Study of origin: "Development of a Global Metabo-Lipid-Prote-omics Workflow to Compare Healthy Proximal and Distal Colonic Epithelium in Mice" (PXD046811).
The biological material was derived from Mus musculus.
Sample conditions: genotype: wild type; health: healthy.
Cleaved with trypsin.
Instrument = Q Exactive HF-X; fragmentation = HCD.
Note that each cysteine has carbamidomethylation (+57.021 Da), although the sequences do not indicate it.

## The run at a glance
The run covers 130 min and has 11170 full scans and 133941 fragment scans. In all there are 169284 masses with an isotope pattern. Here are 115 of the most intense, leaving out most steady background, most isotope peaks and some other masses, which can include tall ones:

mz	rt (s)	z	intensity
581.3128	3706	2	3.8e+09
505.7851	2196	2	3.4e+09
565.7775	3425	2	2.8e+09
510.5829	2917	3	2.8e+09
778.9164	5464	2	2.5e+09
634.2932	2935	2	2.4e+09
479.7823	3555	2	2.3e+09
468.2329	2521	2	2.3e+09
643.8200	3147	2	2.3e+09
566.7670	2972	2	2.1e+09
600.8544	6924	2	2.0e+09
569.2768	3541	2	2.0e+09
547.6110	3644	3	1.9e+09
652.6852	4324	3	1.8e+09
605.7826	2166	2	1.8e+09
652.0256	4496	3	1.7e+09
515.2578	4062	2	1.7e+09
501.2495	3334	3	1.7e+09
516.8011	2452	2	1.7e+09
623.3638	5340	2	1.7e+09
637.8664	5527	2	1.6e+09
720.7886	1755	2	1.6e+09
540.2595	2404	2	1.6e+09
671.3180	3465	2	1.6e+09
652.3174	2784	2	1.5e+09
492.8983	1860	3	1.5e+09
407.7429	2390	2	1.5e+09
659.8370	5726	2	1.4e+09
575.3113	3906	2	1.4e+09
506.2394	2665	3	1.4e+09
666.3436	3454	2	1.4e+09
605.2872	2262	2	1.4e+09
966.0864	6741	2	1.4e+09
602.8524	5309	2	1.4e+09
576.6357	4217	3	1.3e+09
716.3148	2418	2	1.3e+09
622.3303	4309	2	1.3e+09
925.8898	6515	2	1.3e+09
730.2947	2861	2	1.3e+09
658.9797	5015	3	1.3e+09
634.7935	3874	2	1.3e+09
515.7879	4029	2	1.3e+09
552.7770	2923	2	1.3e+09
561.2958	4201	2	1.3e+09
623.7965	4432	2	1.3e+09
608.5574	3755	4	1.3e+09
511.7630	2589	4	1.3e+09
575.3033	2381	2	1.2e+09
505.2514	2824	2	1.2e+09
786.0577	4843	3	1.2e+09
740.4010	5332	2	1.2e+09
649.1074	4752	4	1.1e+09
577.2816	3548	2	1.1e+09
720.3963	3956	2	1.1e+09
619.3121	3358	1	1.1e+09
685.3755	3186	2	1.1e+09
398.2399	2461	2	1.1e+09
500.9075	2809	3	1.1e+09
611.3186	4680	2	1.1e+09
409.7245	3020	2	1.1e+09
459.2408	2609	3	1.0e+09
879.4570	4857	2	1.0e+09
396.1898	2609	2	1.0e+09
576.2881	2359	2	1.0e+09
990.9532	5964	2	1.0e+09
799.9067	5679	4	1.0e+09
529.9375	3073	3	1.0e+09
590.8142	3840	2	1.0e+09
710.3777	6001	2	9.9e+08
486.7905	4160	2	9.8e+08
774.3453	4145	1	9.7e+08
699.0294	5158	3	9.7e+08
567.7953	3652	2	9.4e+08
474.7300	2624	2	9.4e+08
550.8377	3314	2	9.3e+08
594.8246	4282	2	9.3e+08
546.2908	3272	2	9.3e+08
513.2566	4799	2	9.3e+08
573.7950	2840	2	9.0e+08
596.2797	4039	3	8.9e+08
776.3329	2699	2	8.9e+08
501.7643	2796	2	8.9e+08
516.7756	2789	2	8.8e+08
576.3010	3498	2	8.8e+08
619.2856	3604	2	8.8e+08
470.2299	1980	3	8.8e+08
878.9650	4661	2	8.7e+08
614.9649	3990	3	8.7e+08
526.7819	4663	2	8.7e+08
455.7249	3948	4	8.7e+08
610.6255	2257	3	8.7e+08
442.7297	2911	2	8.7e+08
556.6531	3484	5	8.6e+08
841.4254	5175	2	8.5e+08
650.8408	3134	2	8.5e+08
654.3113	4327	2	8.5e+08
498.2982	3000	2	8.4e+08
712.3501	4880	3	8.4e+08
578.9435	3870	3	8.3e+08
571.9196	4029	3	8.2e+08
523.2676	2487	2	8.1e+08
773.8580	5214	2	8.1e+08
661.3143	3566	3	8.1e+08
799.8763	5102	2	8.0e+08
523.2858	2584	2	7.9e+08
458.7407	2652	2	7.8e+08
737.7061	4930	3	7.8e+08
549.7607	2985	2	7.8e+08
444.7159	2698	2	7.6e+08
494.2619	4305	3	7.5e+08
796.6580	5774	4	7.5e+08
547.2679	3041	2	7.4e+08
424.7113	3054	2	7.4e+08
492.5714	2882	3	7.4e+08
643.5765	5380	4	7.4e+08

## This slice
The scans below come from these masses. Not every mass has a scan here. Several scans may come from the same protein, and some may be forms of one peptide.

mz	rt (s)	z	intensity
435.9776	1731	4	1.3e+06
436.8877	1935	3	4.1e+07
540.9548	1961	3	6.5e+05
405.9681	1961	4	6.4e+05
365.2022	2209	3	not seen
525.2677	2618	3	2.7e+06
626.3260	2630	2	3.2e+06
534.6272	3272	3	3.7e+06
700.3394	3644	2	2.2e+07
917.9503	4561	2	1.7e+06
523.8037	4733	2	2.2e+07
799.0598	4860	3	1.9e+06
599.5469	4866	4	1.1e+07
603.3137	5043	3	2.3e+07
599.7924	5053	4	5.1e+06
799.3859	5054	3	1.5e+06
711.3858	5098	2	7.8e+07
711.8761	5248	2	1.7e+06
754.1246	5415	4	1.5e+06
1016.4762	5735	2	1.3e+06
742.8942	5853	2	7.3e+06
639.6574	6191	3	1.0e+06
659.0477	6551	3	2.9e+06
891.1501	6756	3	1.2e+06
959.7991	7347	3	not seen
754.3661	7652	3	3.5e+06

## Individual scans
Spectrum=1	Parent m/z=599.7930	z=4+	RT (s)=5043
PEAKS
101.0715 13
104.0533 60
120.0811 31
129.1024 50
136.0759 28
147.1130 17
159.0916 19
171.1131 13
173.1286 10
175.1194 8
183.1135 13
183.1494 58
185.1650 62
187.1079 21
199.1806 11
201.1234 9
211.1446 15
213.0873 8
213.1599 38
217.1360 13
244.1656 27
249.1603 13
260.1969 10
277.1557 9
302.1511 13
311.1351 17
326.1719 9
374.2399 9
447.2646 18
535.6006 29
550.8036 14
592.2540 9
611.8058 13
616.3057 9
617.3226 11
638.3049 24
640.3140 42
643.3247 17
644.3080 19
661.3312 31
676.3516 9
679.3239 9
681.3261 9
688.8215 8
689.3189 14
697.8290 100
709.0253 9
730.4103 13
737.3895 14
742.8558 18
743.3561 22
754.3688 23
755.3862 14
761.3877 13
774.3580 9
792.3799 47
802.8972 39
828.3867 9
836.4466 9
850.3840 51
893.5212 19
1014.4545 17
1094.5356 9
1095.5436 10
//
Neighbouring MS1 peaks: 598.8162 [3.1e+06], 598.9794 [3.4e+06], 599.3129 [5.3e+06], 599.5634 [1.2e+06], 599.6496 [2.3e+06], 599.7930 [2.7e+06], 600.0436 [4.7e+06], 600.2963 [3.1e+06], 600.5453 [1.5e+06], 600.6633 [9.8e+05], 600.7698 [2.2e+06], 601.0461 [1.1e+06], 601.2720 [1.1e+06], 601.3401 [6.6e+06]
Suggested sequence: QAQYLGMPIN(+0.98)GPFKPDHYRY
Reliability: fairly confident, 90%
Source protein: Adenosylhomocysteinase (Ahcy, P50247)
Peaks accounted for:
mz,ion
101.0715,a1
104.0533,imm M
120.0811,imm F
136.0759,imm Y
171.1131,internal-LG
183.1494,internal-PI-CO
211.1446,internal-PI
213.0873,internal-PD
249.1603,internal-YL-CO
277.1557,internal-YL
302.1511,internal-LGM
311.1351,b3-NH3
326.1719,internal-PIN(+0.98)
535.6006,y13+++
611.8058,y9++
638.3049,y4
640.3140,y10++
643.3247,b6-H2O
644.3080,b6-NH3
661.3312,b6
688.8215,y11-H2O++
689.3189,y11-NH3++
697.8290,y11++
754.3688,y12++
774.3580,b7-H2O
802.8972,y13++
850.3840,y6

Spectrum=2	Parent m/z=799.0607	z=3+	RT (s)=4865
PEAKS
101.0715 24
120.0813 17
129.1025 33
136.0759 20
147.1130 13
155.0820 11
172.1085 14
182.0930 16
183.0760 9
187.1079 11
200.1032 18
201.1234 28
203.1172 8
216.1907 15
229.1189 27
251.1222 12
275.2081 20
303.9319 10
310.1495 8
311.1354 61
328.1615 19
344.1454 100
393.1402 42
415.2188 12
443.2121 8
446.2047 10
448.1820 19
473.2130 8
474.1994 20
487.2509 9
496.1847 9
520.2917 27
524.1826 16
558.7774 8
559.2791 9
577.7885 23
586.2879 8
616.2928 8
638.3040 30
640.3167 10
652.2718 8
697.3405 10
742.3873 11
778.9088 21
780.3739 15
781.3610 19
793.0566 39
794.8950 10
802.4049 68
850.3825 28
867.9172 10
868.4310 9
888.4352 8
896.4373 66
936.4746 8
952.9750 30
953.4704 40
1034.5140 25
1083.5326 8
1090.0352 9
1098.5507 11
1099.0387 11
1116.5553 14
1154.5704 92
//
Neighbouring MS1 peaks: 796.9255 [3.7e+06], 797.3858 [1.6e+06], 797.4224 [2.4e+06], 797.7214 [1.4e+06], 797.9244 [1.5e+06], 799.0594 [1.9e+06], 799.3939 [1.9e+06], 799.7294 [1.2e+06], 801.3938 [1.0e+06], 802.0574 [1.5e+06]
Compared with scan 1, the neutral mass is about 0.98 Da lighter. Shared peaks include scan 1's y4, y6 and y10++. Moved by the same mass, divided by the ion's charge: that scan's y11++ to 697.3405, y13++ to 802.4049.
Suggested sequence: QAQYLGMPINGPFKPDHYRY
Reliability: confident, 99%
Source protein: Adenosylhomocysteinase (Ahcy, P50247)
Peaks accounted for:
mz,ion
101.0715,a1
120.0813,imm F
136.0759,imm Y
155.0820,internal-GP
172.1085,a2
182.0930,b2-H2O
183.0760,b2-NH3
200.1032,b2
251.1222,y3++
310.1495,b3-H2O
311.1354,b3-NH3
328.1615,b3
473.2130,b4-H2O
474.1994,b4-NH3
586.2879,b5-H2O
638.3040,y4
640.3167,y10++
697.3405,y11++
793.0566,precursor-H2O+++
802.4049,y13++
850.3825,y6
867.9172,y14++
896.4373,y15++
952.9750,y16++
953.4704,y16++ 13C
1034.5140,y17++
1090.0352,y18-NH3++
1098.5507,y18++
1099.0387,b19-NH3++
1116.5553,b10

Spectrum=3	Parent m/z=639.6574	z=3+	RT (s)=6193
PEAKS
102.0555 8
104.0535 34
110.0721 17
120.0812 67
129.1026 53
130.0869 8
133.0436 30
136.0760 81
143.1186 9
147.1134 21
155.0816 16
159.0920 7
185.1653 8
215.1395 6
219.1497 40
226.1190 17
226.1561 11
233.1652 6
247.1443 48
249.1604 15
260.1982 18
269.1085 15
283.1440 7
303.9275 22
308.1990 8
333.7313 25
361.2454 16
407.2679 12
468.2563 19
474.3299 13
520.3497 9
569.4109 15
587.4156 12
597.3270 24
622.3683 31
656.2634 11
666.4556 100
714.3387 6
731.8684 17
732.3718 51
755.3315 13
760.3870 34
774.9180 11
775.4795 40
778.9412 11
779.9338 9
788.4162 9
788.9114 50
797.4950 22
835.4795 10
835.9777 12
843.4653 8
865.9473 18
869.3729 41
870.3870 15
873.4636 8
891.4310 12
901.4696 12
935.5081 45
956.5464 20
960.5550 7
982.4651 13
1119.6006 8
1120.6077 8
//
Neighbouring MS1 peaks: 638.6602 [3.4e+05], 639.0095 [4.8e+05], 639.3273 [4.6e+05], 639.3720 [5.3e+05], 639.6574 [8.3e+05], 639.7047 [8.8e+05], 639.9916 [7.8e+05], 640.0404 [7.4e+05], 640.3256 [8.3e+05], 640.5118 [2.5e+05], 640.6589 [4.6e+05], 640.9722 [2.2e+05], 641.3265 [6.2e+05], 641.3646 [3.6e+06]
Suggested sequence: MHWSNVGGLCGMILTLK
Reliability: confident, 99%
Source protein: Zinc phosphodiesterase ELAC protein 2 (Elac2, Q80Y81)
Peaks accounted for:
mz,ion
104.0535,imm M
110.0721,imm H
129.1026,y1-H2O
130.0869,y1-NH3
133.0436,imm C(cam)
147.1134,y1
159.0920,imm W
260.1982,y2
269.1085,b2
361.2454,y3
468.2563,y8++
474.3299,y4
587.4156,y5
656.2634,b5
755.3315,b6
775.4795,y7
869.3729,b8
935.5081,y8
982.4651,b9

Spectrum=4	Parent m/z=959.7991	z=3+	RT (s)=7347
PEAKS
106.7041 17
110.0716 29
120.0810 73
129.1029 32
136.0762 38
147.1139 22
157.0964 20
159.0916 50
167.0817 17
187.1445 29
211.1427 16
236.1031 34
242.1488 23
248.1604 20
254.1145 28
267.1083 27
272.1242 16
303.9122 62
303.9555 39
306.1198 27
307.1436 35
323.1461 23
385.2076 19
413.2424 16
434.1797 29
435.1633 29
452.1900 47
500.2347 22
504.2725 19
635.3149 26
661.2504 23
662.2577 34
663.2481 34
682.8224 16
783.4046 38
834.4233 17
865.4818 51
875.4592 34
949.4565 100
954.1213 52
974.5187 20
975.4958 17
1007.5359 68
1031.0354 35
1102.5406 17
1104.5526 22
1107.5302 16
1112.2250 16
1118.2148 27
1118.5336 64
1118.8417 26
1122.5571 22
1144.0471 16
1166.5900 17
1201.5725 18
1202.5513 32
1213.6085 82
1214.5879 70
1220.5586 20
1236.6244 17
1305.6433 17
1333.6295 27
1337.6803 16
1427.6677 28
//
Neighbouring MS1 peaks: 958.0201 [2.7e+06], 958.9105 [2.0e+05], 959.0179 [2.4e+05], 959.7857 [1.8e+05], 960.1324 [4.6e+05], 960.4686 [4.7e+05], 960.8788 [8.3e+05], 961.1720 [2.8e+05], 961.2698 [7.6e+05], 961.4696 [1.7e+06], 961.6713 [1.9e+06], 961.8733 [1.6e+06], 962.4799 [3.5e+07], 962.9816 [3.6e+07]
Suggested sequence: QGHEPPTFTGWFLAWDPFKWSNTK
Reliability: fairly confident, 90%
Source protein: Villin-1 (Vil1, Q62468)
Peaks accounted for:
mz,ion
110.0716,imm H
120.0810,imm F
129.1029,y1-H2O
147.1139,y1
159.0916,imm W
248.1604,y2
306.1198,b3-NH3
323.1461,b3
434.1797,b4-H2O
435.1633,b4-NH3
452.1900,b4
504.2725,y8++
635.3149,y5
954.1213,precursor-NH3+++
1007.5359,y8
1104.5526,y9-H2O
1107.5302,y18-H2O++
1122.5571,y9
1213.6085,y20++
1220.5586,b11-H2O

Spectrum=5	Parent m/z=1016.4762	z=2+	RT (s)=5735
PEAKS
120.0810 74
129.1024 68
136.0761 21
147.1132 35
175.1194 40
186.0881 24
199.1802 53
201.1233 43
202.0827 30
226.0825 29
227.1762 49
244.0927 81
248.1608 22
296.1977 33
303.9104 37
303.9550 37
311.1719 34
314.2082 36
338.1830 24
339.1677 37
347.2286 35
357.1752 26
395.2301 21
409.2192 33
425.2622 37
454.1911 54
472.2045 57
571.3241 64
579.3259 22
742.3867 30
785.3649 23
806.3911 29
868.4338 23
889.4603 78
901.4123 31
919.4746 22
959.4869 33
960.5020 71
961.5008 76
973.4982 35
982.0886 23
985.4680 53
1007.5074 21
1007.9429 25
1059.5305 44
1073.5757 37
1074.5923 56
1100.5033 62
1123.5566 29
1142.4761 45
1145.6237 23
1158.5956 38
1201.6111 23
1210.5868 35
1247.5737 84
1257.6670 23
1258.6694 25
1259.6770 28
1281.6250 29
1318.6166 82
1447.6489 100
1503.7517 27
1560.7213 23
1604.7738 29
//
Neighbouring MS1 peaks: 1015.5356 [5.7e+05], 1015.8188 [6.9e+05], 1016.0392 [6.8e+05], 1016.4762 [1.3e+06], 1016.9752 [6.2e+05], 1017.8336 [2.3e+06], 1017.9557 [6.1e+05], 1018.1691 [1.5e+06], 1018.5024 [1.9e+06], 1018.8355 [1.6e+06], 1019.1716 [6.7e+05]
Suggested sequence: ENIDIEAFDNEYGLAYR
Reliability: fairly confident, 90%
Source protein: DENN domain-containing protein 4C (Dennd4c, A6H8H2)
Peaks accounted for:
mz,ion
120.0810,imm F
136.0761,imm Y
175.1194,y1
226.0825,b2-H2O
244.0927,b2
338.1830,y2
339.1677,b3-H2O
357.1752,b3
409.2192,y3
454.1911,b4-H2O
472.2045,b4
579.3259,y5
742.3867,y6
785.3649,b7
985.4680,y8
1007.9429,precursor-NH3++
1100.5033,y9
1247.5737,y10
1318.6166,y11
1447.6489,y12
1560.7213,y13

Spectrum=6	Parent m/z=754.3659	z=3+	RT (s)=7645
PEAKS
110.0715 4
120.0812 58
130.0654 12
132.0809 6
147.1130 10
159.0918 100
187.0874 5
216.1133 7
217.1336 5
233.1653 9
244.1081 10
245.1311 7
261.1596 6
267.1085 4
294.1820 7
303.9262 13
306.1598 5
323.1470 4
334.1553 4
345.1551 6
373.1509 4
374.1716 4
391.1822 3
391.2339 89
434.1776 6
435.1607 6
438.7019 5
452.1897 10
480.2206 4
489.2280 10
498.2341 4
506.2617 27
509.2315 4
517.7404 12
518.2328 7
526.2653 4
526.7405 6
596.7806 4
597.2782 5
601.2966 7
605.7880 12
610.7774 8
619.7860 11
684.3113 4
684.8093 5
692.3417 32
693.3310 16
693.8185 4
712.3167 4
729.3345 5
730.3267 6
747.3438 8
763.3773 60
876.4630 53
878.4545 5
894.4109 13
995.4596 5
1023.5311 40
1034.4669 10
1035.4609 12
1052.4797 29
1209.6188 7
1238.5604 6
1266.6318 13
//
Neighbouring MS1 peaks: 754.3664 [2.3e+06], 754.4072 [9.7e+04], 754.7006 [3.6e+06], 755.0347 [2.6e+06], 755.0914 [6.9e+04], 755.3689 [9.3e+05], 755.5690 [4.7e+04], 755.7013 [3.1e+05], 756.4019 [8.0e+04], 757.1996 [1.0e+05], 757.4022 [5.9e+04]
Compared with scan 4, the neutral mass is about 616.30 Da lighter. Shared peaks include that scan's b3, b4 and y1. Moved by the same mass: that scan's y8 to 391.2339 (y3 here), y9 to 506.2617 (y4 here).
Suggested sequence: QGHEPPTFTGWFLAWDPFK
Reliability: confident, 99%
Source protein: Villin-1 (Vil1, Q62468)
Peaks accounted for:
mz,ion
110.0715,imm H
120.0812,imm F
147.1130,y1
159.0918,imm W
216.1133,internal-GW-CO
217.1336,internal-PF-CO
233.1653,internal-FL-CO
244.1081,internal-GW
245.1311,internal-PF
261.1596,internal-FL
267.1085,internal-HE
294.1820,y2
306.1598,internal-WF-CO
323.1470,b3
334.1553,internal-WF
345.1551,internal-TGW
373.1509,internal-AWD
374.1716,b7++
391.2339,y3
434.1776,b4-H2O
435.1607,b4-NH3
438.7019,b8-H2O++
452.1897,b4
498.2341,b9++
506.2617,y4
517.7404,b10-H2O++
518.2328,b10-NH3++
526.7405,b10++
601.2966,internal-PPTFTG
610.7774,b11-H2O++
619.7860,b11++
684.3113,b12-H2O++
684.8093,b12-NH3++
692.3417,y5
729.3345,b7-H2O
747.3438,b7
763.3773,y6
876.4630,y7
894.4109,b8
995.4596,b9
1023.5311,y8
1034.4669,b10-H2O
1035.4609,b10-NH3
1052.4797,b10
1209.6188,y9
1238.5604,b11
1266.6318,y10

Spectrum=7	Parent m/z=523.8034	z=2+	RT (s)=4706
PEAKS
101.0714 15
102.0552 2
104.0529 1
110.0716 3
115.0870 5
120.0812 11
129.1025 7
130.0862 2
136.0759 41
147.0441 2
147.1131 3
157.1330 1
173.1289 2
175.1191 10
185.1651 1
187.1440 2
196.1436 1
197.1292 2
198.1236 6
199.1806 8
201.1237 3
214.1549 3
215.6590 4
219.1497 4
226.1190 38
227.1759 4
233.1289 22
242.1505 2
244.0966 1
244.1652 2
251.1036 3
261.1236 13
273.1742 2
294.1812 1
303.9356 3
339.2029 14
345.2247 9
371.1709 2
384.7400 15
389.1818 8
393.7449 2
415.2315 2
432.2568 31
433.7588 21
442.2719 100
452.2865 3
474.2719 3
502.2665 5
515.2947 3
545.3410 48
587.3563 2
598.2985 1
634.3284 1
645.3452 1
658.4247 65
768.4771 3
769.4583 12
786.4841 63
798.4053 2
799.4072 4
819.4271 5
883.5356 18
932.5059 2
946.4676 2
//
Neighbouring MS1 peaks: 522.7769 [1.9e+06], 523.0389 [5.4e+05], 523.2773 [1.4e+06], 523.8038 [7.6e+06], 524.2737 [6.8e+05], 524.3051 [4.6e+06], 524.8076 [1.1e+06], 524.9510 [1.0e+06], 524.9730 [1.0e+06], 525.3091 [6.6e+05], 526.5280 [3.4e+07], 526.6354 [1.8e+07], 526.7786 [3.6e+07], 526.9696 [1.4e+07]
Suggested sequence: YPQLLSGIR
Reliability: confident, 99%
Source protein: Adenosylhomocysteinase (Ahcy, P50247)
Peaks accounted for:
mz,ion
101.0714,imm Q
136.0759,imm Y
173.1289,internal-LS-CO
175.1191,y1
198.1236,internal-PQ-CO
199.1806,internal-LL-CO
201.1237,internal-LS
214.1549,internal-QL-CO
226.1190,internal-PQ
227.1759,internal-LL
233.1289,a2
242.1505,internal-QL
261.1236,b2
273.1742,y5++
339.2029,internal-PQL
345.2247,y3
371.1709,b3-H2O
384.7400,y7-H2O++
389.1818,b3
393.7449,y7++
415.2315,y4-NH3
432.2568,y4
433.7588,y8-NH3++
442.2719,y8++
452.2865,internal-PQLL
474.2719,a4
502.2665,b4
515.2947,precursor-NH3++
545.3410,y5
658.4247,y6
768.4771,y7-H2O
769.4583,y7-NH3
786.4841,y7
883.5356,y8

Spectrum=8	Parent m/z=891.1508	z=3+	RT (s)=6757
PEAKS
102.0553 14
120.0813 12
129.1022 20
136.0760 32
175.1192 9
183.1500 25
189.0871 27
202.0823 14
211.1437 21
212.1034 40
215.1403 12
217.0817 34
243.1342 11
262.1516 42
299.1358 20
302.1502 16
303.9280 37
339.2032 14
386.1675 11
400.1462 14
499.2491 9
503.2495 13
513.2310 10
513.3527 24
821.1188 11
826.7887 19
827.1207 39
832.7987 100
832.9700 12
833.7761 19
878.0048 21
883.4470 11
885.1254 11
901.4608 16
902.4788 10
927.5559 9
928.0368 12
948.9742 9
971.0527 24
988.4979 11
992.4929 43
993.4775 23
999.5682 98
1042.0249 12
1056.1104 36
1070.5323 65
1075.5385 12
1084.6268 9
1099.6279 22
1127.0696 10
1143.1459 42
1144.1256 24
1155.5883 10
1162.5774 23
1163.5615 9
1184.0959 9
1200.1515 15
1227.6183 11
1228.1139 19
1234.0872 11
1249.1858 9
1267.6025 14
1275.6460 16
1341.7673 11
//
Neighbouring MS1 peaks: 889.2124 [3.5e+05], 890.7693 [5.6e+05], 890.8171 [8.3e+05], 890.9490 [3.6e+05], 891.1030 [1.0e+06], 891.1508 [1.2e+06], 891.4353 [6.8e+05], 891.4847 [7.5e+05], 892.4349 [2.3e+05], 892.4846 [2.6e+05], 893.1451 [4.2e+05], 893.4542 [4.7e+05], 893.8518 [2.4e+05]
Suggested sequence: SSPNSSLGSVVNSLSGLKLDNILSGPK isolated at M+1
Reliability: fairly confident, 90%
Source protein: DENN domain-containing protein 4C (Dennd4c, A6H8H2)
Peaks accounted for:
mz,ion
129.1022,y1-H2O
299.1358,internal-SPN
386.1675,b4
499.2491,internal-PNSSL
832.7987,y25+++
878.0048,y17++
885.1254,precursor-NH3+++
927.5559,y18++
971.0527,y19++
999.5682,y20++
1056.1104,y21++
1084.6268,y10
1099.6279,y22++
1143.1459,y23++
1200.1515,y24++
1341.7673,y13

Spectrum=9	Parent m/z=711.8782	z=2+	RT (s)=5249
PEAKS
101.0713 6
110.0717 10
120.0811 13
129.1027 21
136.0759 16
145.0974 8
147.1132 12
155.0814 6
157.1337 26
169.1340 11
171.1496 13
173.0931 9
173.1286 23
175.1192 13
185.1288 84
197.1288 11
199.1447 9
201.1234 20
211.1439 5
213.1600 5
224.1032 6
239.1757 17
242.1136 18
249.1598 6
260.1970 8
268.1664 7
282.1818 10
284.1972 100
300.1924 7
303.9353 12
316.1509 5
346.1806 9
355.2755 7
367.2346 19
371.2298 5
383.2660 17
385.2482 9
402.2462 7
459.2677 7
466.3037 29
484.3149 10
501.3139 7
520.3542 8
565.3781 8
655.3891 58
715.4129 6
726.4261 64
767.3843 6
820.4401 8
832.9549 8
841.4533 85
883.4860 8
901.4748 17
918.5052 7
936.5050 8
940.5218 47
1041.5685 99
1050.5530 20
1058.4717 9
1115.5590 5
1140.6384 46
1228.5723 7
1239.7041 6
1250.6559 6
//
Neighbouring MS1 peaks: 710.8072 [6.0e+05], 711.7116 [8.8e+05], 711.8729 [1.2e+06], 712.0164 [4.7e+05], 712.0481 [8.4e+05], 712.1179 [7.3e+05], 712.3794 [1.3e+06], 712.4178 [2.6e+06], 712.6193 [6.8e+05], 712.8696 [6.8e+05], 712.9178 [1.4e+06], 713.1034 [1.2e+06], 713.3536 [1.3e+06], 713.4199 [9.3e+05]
Suggested sequence: ATSLNSN(+0.98)DVFILK
Reliability: leaning, 80%
Next best: ATSLN(+0.98)SNDVFILK (doubtful, 5%)
These differ only in where the modification sits.
Source protein: Villin-1 (Vil1, Q62468)
Peaks accounted for, assuming the first:
mz,ion
120.0811,imm F
129.1027,y1-H2O
145.0974,a2
147.1132,y1
155.0814,b2-H2O
173.0931,b2
242.1136,b3-H2O
260.1970,y2
520.3542,y4
918.5052,y8-H2O
936.5050,y8
1050.5530,y9
1250.6559,y11

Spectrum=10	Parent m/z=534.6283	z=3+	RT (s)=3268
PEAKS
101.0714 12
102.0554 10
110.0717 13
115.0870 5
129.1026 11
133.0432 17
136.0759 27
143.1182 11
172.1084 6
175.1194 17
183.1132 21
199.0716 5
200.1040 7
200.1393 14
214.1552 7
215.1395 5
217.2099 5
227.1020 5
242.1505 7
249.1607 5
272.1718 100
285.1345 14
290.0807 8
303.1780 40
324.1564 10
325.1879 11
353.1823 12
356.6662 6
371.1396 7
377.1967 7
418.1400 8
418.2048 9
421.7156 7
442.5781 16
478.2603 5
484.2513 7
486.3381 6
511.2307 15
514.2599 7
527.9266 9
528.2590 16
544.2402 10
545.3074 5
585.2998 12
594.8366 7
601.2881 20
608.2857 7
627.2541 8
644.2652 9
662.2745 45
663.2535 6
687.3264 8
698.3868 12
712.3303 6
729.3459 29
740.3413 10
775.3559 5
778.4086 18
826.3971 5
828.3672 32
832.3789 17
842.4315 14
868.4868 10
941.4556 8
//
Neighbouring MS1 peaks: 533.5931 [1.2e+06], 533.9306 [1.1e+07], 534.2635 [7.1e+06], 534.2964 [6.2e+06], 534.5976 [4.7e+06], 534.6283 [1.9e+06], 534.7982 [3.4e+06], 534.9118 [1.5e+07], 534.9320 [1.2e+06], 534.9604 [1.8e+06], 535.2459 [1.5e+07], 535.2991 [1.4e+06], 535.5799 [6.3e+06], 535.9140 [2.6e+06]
Suggested sequence: LYHVSDSEGKLVVR
Reliability: fairly confident, 90%
Source protein: Villin-1 (Vil1, Q62468)
Peaks accounted for:
mz,ion
102.0554,imm E
110.0717,imm H
136.0759,imm Y
175.1194,y1
249.1607,a2
442.5781,y12+++
486.3381,y4
545.3074,y10++
594.8366,y11++
Likely interfering peptide: FHPEPYGLEDDQR (3+), giving b2 285.1345, y2 303.1780, y3 418.2048, b4 511.2307, b5 608.2857, y5 662.2745, y6 775.3559, b7 828.3672, y7 832.3789, b8 941.4556

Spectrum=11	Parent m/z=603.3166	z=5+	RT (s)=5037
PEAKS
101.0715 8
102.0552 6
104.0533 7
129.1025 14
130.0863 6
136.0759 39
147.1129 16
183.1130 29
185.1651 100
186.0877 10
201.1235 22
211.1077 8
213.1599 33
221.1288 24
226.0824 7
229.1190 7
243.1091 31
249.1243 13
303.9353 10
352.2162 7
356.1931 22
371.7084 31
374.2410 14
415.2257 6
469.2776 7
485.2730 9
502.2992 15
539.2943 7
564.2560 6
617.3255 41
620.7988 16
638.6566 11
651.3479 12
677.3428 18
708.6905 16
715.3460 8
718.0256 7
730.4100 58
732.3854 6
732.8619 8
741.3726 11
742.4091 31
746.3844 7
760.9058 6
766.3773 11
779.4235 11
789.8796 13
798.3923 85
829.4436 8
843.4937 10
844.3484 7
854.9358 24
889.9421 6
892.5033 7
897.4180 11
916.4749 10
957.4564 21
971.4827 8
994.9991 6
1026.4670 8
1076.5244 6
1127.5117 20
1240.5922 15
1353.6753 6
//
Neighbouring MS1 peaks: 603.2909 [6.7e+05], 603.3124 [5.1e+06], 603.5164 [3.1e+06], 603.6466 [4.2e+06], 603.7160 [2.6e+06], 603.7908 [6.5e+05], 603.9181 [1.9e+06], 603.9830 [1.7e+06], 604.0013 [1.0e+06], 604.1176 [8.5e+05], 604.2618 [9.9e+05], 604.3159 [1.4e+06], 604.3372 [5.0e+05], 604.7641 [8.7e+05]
Suggested sequence: EVATRPLTQDLLKHEDCYILDQGGLK
Reliability: fairly confident, 90%
Source protein: Villin-1 (Vil1, Q62468)
Peaks accounted for:
mz,ion
101.0715,imm Q
102.0552,a1
129.1025,y1-H2O
130.0863,y1-NH3
136.0759,imm Y
147.1129,y1
201.1235,a2
211.1077,b2-H2O
229.1190,b2
243.1091,internal-QGG
356.1931,internal-QGGL
374.2410,y4
485.2730,y5-NH3
502.2992,y5
539.2943,b5-H2O
617.3255,y6
730.4100,y7
843.4937,y8
994.9991,b17-H2O++
1076.5244,b18-H2O++
Likely interfering peptide: VINQILTEMDGMSTKK (3+), giving b2 213.1599, y6 651.3479, y7 766.3773, y8 897.4180, y9 1026.4670, y10 1127.5117, y11 1240.5922, y12 1353.6753

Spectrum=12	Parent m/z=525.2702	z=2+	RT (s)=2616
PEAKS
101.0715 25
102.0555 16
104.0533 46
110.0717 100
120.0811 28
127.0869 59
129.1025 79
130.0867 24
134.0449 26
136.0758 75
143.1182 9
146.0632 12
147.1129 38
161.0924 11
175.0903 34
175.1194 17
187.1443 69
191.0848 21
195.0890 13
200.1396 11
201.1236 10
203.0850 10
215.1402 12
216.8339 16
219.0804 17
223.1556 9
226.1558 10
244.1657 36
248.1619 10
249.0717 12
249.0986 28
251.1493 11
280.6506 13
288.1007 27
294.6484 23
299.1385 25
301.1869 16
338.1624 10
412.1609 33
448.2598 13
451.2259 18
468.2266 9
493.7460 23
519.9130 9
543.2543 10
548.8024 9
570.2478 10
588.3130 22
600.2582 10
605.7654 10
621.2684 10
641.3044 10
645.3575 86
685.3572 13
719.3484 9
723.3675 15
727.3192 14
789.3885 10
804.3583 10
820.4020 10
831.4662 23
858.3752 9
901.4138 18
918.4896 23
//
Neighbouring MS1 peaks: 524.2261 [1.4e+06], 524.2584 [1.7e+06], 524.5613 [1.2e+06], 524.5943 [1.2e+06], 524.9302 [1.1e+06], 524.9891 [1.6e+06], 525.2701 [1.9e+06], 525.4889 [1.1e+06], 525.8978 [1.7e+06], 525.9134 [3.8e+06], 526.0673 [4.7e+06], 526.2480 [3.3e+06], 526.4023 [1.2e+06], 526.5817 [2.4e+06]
Suggested sequence: MSSVPNSLSK
Reliability: leaning, 75%
Source protein: DENN domain-containing protein 4C (Dennd4c, A6H8H2), if the peptide is right
Peaks accounted for:
mz,ion
104.0533,imm M
129.1025,y1-H2O
130.0867,y1-NH3
147.1129,y1
191.0848,a2
219.0804,b2
288.1007,b3-H2O
645.3575,y6
831.4662,y8
918.4896,y9

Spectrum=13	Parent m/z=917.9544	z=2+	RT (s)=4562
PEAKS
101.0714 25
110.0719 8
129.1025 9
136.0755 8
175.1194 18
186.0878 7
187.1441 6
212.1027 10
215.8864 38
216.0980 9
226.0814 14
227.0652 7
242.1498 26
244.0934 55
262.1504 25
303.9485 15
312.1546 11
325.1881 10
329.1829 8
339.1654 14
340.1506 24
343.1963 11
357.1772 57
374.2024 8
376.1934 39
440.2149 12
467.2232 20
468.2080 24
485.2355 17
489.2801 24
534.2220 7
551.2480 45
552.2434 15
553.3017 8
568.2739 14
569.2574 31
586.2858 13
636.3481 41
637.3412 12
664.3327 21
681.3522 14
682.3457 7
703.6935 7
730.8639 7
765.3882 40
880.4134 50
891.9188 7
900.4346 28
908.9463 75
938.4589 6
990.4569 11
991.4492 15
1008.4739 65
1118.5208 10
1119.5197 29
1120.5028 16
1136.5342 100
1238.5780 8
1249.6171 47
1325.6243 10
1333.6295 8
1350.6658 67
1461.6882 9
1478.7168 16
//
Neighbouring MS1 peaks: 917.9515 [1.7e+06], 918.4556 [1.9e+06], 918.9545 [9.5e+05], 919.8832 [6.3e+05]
Suggested sequence: QDLQTLQQDEFLNSR
Reliability: confident, 99%
Source protein: Aftiphilin (Aftph, Q80WT5)
Peaks accounted for:
mz,ion
101.0714,a1
175.1194,y1
216.0980,a2
226.0814,b2-H2O
227.0652,b2-NH3
242.1498,internal-LQ
244.0934,b2
262.1504,y2
325.1881,internal-LQT-H2O
329.1829,a3
339.1654,b3-H2O
340.1506,b3-NH3
343.1963,internal-LQT
357.1772,b3
376.1934,y3
467.2232,b4-H2O
468.2080,b4-NH3
485.2355,b4
489.2801,y4
568.2739,b5-H2O
569.2574,b5-NH3
586.2858,b5
636.3481,y5
681.3522,b6-H2O
682.3457,b6-NH3
730.8639,y12-H2O++
765.3882,y6
880.4134,y7
908.9463,precursor-H2O++
938.4589,b8-NH3
990.4569,y8-H2O
991.4492,y8-NH3
1008.4739,y8
1118.5208,y9-H2O
1119.5197,y9-NH3
1136.5342,y9
1249.6171,y10
1333.6295,y11-NH3
1350.6658,y11
1461.6882,y12-NH3
1478.7168,y12

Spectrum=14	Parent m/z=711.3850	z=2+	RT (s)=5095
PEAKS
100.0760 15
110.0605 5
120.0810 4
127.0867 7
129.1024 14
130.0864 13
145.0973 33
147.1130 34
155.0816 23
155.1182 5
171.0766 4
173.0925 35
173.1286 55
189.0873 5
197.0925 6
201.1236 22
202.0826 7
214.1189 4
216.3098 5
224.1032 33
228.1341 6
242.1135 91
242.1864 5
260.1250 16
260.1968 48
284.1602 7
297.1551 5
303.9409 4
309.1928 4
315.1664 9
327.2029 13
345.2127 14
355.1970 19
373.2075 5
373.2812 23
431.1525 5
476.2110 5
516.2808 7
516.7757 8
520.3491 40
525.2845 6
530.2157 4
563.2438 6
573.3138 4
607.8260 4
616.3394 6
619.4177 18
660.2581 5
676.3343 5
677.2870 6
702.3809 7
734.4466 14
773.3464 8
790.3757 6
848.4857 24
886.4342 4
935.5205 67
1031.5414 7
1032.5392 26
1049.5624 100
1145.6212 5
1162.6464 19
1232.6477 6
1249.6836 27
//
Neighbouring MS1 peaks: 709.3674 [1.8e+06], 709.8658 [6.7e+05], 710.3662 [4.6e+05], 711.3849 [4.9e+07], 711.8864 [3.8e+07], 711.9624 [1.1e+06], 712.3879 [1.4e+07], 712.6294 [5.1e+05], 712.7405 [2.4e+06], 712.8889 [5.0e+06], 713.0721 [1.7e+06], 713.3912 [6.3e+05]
Suggested sequence: ATSLNSNDVFILK
Reliability: confident, 99%
Source protein: Villin-1 (Vil1, Q62468)
Peaks accounted for:
mz,ion
120.0810,imm F
129.1024,y1-H2O
130.0864,y1-NH3
145.0973,a2
147.1130,y1
155.0816,b2-H2O
171.0766,internal-TS-H2O
173.0925,b2
173.1286,internal-SL-CO
189.0873,internal-TS
201.1236,internal-SL
202.0826,internal-NS
228.1341,internal-LN
242.1135,b3-H2O
242.1864,y2-H2O
260.1250,b3
260.1968,y2
297.1551,internal-SLN-H2O
315.1664,internal-SLN
345.2127,a4
355.1970,b4-H2O
373.2075,b4
373.2812,y3
431.1525,internal-NSND
476.2110,internal-NDVF
516.2808,y9-H2O++
516.7757,y9-NH3++
520.3491,y4
525.2845,y9++
573.3138,y10-NH3++
616.3394,y11-H2O++
619.4177,y5
702.3809,precursor-H2O++
734.4466,y6
848.4857,y7
935.5205,y8
1032.5392,y9-NH3
1049.5624,y9
1145.6212,y10-NH3
1162.6464,y10
1232.6477,y11-NH3
1249.6836,y11

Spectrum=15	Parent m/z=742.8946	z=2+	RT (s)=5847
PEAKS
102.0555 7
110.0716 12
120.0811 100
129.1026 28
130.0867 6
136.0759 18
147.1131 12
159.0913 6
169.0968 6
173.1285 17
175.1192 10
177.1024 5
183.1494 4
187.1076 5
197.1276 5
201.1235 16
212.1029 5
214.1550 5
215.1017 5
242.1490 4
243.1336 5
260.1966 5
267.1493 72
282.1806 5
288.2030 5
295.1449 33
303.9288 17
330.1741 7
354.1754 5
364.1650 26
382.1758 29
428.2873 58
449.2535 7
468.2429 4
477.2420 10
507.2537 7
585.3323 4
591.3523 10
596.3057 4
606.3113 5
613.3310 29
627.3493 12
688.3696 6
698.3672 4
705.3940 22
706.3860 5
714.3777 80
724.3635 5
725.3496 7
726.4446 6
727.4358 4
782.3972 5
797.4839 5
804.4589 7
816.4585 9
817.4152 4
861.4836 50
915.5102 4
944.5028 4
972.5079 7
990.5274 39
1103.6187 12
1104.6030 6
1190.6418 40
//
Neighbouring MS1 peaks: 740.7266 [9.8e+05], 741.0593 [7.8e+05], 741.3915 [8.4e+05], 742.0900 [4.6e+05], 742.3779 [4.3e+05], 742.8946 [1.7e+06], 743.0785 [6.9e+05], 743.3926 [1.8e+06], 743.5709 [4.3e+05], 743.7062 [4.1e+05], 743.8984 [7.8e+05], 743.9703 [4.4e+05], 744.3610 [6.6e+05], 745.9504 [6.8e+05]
Suggested sequence: FFSLEGVNYPALK
Reliability: confident, 99%
Source protein: Cadherin-related family member 5 (Cdhr5, Q8VHF2)
Peaks accounted for:
mz,ion
102.0555,imm E
120.0811,imm F
129.1026,y1-H2O
130.0867,y1-NH3
136.0759,imm Y
147.1131,y1
169.0968,internal-PA
173.1285,internal-SL-CO
201.1235,internal-SL
243.1336,internal-LE
260.1966,y2
267.1493,a2
282.1806,internal-PAL
295.1449,b2
364.1650,b3-H2O
382.1758,b3
428.2873,y4
591.3523,y5
688.3696,y6-NH3
705.3940,y6
804.4589,y7
861.4836,y8
972.5079,y9-H2O
990.5274,y9
1103.6187,y10
1190.6418,y11

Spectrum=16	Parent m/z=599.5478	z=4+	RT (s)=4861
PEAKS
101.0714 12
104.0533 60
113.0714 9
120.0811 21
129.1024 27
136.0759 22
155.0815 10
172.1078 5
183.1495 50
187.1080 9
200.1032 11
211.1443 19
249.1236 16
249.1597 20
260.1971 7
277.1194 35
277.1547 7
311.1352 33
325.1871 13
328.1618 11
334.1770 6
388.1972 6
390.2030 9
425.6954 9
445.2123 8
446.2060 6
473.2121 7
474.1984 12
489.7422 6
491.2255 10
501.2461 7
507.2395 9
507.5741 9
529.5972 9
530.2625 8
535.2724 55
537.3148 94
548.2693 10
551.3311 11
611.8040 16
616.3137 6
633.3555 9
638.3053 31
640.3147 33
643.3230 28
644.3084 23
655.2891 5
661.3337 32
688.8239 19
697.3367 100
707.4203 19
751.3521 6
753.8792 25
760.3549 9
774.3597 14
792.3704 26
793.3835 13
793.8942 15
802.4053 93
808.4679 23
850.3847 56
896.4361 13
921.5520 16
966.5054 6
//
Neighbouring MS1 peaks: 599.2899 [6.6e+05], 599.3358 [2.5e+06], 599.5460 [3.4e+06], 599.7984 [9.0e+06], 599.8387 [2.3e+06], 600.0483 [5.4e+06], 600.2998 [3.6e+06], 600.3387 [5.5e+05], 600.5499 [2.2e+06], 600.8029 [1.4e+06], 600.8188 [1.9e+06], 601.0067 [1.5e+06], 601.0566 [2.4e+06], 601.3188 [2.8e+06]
The same neutral mass as scan 2, in a different charge state and at about the same time. Recurring here: that scan's b2, b3, y4, y6, y10++, y11++, y13++ and y15++.
Suggested sequence: QAQYLGMPINGPFKPDHYRY
Reliability: confident, 99%
Source protein: Adenosylhomocysteinase (Ahcy, P50247)
Peaks accounted for:
mz,ion
101.0714,a1
104.0533,imm M
120.0811,imm F
136.0759,imm Y
155.0815,internal-GP
172.1078,a2
183.1495,internal-PI-CO
200.1032,b2
211.1443,internal-PI
249.1597,internal-YL-CO
277.1547,internal-YL
311.1352,b3-NH3
325.1871,internal-PIN
328.1618,b3
334.1770,internal-YLG
425.6954,y6++
473.2121,b4-H2O
474.1984,b4-NH3
489.7422,y7++
491.2255,b4
501.2461,y3
535.2724,y13+++
611.8040,y9++
638.3053,y4
640.3147,y10++
643.3230,b6-H2O
644.3084,b6-NH3
661.3337,b6
688.8239,y11-NH3++
697.3367,y11++
753.8792,y12++
774.3597,b7-H2O
792.3704,b7
793.8942,y13-NH3++
802.4053,y13++
850.3847,y6
896.4361,y15++

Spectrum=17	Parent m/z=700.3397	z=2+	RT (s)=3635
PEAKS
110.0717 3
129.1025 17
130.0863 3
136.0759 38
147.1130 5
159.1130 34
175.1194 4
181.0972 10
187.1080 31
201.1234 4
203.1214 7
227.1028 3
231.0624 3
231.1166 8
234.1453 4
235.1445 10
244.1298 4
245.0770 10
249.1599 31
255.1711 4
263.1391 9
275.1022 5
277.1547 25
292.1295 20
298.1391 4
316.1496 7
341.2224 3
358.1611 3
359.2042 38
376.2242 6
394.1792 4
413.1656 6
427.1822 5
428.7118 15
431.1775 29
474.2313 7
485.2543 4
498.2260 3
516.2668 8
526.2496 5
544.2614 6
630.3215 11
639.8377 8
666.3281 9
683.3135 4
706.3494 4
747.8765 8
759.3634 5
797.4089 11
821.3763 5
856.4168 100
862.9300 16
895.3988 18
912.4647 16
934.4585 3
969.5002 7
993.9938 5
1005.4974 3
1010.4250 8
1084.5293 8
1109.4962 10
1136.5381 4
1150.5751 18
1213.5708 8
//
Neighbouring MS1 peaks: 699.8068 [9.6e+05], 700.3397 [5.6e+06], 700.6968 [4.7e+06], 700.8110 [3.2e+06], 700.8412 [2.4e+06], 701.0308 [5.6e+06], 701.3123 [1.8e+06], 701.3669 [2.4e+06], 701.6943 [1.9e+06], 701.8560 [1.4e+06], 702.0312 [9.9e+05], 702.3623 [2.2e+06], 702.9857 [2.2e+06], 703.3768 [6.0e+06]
Suggested sequence: SVEDLPEGVDPSR
Reliability: confident, 99%
Source protein: Villin-1 (Vil1, Q62468)
Peaks accounted for:
mz,ion
159.1130,a2
175.1194,y1
187.1080,b2
227.1028,internal-PE
245.0770,internal-ED
298.1391,b3-H2O
316.1496,b3
358.1611,internal-EDL
359.2042,y3
413.1656,b4-H2O
428.7118,y8++
431.1775,b4
474.2313,y4
485.2543,y9++
516.2668,a5
526.2496,b5-H2O
544.2614,b5
630.3215,y6
759.3634,y7
856.4168,y8
969.5002,y9
1084.5293,y10
1213.5708,y11

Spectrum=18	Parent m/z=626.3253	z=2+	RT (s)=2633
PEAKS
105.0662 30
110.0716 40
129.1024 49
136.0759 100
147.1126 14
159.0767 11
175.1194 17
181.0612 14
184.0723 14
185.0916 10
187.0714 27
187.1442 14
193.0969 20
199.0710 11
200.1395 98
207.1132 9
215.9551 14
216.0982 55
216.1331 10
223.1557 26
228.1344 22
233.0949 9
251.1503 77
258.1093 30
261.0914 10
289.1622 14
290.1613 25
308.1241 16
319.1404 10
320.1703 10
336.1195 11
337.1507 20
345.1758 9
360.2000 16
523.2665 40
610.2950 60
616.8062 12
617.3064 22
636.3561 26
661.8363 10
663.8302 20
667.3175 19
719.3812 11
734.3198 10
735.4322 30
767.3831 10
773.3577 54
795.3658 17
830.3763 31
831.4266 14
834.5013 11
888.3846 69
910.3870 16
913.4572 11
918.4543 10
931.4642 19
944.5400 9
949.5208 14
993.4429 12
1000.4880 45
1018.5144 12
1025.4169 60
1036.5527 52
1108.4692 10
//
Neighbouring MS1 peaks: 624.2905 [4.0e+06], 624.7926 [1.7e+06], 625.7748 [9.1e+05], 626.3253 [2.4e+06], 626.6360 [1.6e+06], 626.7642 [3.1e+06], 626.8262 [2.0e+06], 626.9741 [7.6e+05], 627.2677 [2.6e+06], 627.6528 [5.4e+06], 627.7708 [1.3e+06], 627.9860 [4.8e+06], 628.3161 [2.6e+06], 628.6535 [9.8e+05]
Suggested sequence: SQSDVVLSTTSK
Reliability: confident, 99%
Source protein: Aftiphilin (Aftph, Q80WT5)
Peaks accounted for:
mz,ion
129.1024,y1-H2O
147.1126,y1
199.0710,b2-NH3
216.0982,b2
216.1331,y2-H2O
523.2665,y5
636.3561,y6
735.4322,y7
834.5013,y8
949.5208,y9
1000.4880,b10-H2O
1018.5144,b10
1036.5527,y10

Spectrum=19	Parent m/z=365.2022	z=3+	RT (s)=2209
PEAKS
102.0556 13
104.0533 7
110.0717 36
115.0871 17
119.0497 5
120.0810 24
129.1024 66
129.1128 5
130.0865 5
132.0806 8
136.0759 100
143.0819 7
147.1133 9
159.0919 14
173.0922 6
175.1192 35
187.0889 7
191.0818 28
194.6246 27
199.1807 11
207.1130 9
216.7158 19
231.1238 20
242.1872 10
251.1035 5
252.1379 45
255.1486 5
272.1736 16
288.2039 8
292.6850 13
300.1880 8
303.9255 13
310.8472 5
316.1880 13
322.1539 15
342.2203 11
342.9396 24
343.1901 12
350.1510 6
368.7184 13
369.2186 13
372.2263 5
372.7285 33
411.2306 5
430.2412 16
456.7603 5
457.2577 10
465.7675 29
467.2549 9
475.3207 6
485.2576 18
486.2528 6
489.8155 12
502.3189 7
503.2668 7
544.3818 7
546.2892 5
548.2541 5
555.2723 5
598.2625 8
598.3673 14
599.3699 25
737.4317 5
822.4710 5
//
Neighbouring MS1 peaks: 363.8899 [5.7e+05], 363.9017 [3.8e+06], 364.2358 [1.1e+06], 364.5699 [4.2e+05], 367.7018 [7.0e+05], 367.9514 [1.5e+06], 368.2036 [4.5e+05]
Suggested sequence: YWLKN(+0.98)GRR
Reliability: confident, 99%
Source protein: Adenosylhomocysteinase (Ahcy, P50247)
Peaks accounted for:
mz,ion
129.1128,imm R
136.0759,imm Y
159.0919,imm W
175.1192,y1
194.6246,y3++
252.1379,y4++
310.8472,y7+++
316.1880,y5++
322.1539,a2
350.1510,b2
372.7285,y6++
457.2577,y7-NH3++
465.7675,y7++
485.2576,y4-H2O
503.2668,y4

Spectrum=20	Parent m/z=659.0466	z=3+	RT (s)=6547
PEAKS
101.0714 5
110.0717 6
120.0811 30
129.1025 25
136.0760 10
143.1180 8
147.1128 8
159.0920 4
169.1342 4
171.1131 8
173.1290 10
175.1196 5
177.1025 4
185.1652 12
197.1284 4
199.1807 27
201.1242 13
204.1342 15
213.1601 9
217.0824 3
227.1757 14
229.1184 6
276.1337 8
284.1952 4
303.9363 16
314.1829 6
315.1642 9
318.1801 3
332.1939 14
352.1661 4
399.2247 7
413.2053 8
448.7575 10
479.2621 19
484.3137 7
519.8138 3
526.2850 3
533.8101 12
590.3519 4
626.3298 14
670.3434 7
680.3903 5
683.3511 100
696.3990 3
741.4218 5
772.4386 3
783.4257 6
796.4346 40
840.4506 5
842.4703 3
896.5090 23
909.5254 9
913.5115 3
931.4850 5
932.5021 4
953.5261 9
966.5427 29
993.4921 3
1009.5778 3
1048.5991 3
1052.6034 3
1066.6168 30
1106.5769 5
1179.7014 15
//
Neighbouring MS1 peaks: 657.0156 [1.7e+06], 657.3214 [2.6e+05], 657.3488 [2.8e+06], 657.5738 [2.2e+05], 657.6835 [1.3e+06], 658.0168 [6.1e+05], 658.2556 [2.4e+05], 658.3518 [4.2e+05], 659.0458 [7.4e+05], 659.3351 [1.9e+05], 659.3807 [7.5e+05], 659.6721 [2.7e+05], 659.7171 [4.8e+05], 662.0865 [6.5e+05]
Suggested sequence: ILKEPVTDIGLLGFFQGK
Reliability: confident, 99%
Source protein: Isochorismatase domain-containing protein 2B (Isoc2b, Q9DCC7)
Peaks accounted for:
mz,ion
101.0714,imm Q
120.0811,imm F
129.1025,y1-H2O
143.1180,internal-IG-CO
147.1128,y1
169.1342,b3-H2O++
171.1131,internal-IG
173.1290,internal-VT-CO
197.1284,internal-PV
199.1807,a2
201.1242,internal-VT
204.1342,y2
217.0824,internal-TD
227.1757,b2
229.1184,internal-DI
276.1337,internal-FQ
284.1952,internal-IGL
314.1829,y3-H2O
315.1642,y3-NH3
318.1801,internal-LGF
332.1939,y3
352.1661,internal-GFF
399.2247,internal-DIGL
413.2053,internal-PVTD
448.7575,b8++
479.2621,y4
484.3137,b4
526.2850,internal-PVTDI
533.8101,b10++
590.3519,b11++
626.3298,y5
683.3511,y6
796.4346,y7
896.5090,b8
909.5254,y8
966.5427,y9
1048.5991,b10-H2O
1066.6168,b10
1179.7014,b11

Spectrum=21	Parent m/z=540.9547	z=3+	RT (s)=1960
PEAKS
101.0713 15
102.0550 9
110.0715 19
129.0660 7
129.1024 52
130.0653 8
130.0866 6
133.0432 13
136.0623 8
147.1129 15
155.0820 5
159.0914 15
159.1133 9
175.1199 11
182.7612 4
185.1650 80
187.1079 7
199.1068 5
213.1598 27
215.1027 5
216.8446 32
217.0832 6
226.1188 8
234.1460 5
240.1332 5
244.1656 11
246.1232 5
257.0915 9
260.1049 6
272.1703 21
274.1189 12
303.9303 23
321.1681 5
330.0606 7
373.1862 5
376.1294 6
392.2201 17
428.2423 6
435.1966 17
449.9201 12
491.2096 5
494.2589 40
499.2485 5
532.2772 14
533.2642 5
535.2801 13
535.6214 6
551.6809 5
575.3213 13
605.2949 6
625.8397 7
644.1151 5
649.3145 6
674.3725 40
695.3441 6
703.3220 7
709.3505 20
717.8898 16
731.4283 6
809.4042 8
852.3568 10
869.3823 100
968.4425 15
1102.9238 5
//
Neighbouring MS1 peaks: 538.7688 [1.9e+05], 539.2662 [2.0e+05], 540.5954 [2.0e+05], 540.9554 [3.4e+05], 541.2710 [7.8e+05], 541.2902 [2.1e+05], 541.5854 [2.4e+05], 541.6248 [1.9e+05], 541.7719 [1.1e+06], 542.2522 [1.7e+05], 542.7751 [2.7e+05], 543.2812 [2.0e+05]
Suggested sequence: WSPTPNRKPEPSPK
Reliability: confident, 99%
Source protein: Cadherin-related family member 5 (Cdhr5, Q8VHF2)
Peaks accounted for:
mz,ion
102.0550,imm E
129.1024,y1-H2O
130.0866,y1-NH3
147.1129,y1
159.0914,imm W
244.1656,y2
246.1232,a2
274.1189,b2
449.9201,y12+++
535.2801,precursor-NH3+++
575.3213,y10++
674.3725,y12++
717.8898,y13++

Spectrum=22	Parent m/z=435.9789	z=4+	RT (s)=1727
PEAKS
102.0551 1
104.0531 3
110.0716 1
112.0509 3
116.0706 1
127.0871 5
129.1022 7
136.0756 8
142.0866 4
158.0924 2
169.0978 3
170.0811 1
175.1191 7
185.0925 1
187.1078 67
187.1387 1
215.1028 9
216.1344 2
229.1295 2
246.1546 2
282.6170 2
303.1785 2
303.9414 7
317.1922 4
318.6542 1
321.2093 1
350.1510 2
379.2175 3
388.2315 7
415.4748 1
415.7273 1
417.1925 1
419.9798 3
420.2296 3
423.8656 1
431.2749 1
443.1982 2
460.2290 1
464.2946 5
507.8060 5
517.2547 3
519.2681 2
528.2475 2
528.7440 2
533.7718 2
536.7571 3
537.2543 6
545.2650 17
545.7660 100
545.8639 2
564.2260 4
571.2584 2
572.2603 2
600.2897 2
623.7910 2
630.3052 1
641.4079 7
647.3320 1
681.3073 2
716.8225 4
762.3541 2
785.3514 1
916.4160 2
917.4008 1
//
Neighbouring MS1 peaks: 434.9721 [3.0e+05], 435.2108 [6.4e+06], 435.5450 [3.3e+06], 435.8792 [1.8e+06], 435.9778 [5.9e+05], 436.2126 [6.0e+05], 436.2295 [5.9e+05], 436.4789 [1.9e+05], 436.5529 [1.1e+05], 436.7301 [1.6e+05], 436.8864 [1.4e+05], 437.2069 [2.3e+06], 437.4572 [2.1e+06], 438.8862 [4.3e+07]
Suggested sequence: MREM(+15.99)YSASKPLKGAR
Reliability: leaning, 80%
Next best: M(+15.99)REMYSASKPLKGAR (doubtful, 5%)
These differ only in where the modification sits.
Source protein: Adenosylhomocysteinase (Ahcy, P50247)
Peaks accounted for, assuming the first:
mz,ion
102.0551,imm E
104.0531,imm M
136.0756,imm Y
158.0924,y1-NH3
175.1191,y1
229.1295,y2-NH3
246.1546,y2
282.6170,b4++
303.1785,y3
321.2093,y6++
417.1925,b3
419.9798,precursor-CH4SO++++
420.2296,precursor-CH4SO++++ 13C
431.2749,y4
464.2946,y9++
507.8060,y10++
564.2260,b4
641.4079,y6

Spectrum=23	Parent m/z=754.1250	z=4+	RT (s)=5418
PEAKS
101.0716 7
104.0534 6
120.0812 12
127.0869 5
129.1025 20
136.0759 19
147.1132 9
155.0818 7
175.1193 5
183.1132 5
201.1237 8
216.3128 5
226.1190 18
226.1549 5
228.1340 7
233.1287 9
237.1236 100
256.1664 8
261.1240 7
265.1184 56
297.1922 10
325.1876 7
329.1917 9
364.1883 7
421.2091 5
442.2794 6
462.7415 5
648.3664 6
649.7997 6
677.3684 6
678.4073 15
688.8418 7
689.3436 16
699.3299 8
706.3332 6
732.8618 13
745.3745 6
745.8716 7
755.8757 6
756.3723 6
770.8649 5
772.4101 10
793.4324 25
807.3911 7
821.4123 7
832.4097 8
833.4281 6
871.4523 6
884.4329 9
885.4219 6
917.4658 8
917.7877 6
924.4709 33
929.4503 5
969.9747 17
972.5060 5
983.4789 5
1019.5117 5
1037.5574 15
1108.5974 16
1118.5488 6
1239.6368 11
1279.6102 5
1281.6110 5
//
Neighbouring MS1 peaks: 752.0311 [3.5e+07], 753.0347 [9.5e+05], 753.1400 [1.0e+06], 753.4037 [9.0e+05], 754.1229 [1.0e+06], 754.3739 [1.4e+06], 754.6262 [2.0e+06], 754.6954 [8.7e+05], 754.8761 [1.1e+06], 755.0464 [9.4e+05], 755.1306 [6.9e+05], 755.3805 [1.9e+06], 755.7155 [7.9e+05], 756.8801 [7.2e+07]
Suggested sequence: TYVGVVDGEKEGDSPQLMAIMN(+0.98)HVLGPR
Reliability: fairly confident, 90%
Source protein: Villin-1 (Vil1, Q62468)
Peaks accounted for:
mz,ion
101.0716,imm Q
104.0534,imm M
127.0869,internal-GP-CO
136.0759,imm Y
155.0818,internal-GP
175.1193,y1
226.1190,internal-PQ
237.1236,a2
256.1664,internal-VGV
265.1184,b2
329.1917,y3
364.1883,b3
421.2091,b4
442.2794,y4
462.7415,y8++
678.4073,y6
793.4324,y7
924.4709,y8
983.4789,y18++
1037.5574,y9
1108.5974,y10
1239.6368,y11

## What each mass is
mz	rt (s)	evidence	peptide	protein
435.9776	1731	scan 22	MREM(+15.99)YSASKPLKGAR (site uncertain)	Ahcy
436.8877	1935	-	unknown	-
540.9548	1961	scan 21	WSPTPNRKPEPSPK	Cdhr5
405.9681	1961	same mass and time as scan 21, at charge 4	WSPTPNRKPEPSPK	Cdhr5
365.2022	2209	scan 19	YWLKN(+0.98)GRR	Ahcy
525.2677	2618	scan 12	MSSVPNSLSK (uncertain)	Dennd4c, if the peptide is right
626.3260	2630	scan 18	SQSDVVLSTTSK	Aftph
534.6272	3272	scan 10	LYHVSDSEGKLVVR	Vil1
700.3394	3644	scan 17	SVEDLPEGVDPSR	Vil1
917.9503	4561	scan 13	QDLQTLQQDEFLNSR	Aftph
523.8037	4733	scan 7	YPQLLSGIR	Ahcy
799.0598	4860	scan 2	QAQYLGMPINGPFKPDHYRY	Ahcy
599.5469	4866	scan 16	QAQYLGMPINGPFKPDHYRY	Ahcy
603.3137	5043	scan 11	EVATRPLTQDLLKHEDCYILDQGGLK	Vil1
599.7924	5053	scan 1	QAQYLGMPIN(+0.98)GPFKPDHYRY	Ahcy
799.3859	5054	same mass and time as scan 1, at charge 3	QAQYLGMPIN(+0.98)GPFKPDHYRY	Ahcy
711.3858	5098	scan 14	ATSLNSNDVFILK	Vil1
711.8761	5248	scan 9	ATSLNSN(+0.98)DVFILK (site uncertain)	Vil1
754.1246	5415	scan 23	TYVGVVDGEKEGDSPQLMAIMN(+0.98)HVLGPR	Vil1
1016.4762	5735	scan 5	ENIDIEAFDNEYGLAYR	Dennd4c
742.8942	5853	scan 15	FFSLEGVNYPALK	Cdhr5
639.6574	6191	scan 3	MHWSNVGGLCGMILTLK	Elac2
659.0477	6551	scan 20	ILKEPVTDIGLLGFFQGK	Isoc2b
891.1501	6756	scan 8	SSPNSSLGSVVNSLSGLKLDNILSGPK isolated at M+1	Dennd4c
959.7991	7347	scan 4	QGHEPPTFTGWFLAWDPFKWSNTK	Vil1
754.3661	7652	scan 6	QGHEPPTFTGWFLAWDPFK	Vil1

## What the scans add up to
- Scans 1, 2, 7, 16, 19 and 22: 4 peptides of Adenosylhomocysteinase (Ahcy, P50247). These scans cover residues 35-49, 143-151, 328-335 and 413-432 of its 432 residues.
- Scans 4, 6, 9, 10, 11, 14, 17 and 23: 7 peptides of Villin-1 (Vil1, Q62468). These scans cover residues 206-233, 255-294, 537-549, 700-723 and 776-788 of its 827 residues.
- Scans 5 and 8: 2 peptides of DENN domain-containing protein 4C (Dennd4c, A6H8H2). These scans cover residues 1328-1354 and 1857-1873 of its 1906 residues. Scan 12 may belong here too.
- Scans 13 and 18: 2 peptides of Aftiphilin (Aftph, Q80WT5). These scans cover residues 102-113 and 315-329 of its 931 residues.
- Scans 15 and 21: 2 peptides of Cadherin-related family member 5 (Cdhr5, Q8VHF2). These scans cover residues 177-189 and 698-711 of its 831 residues.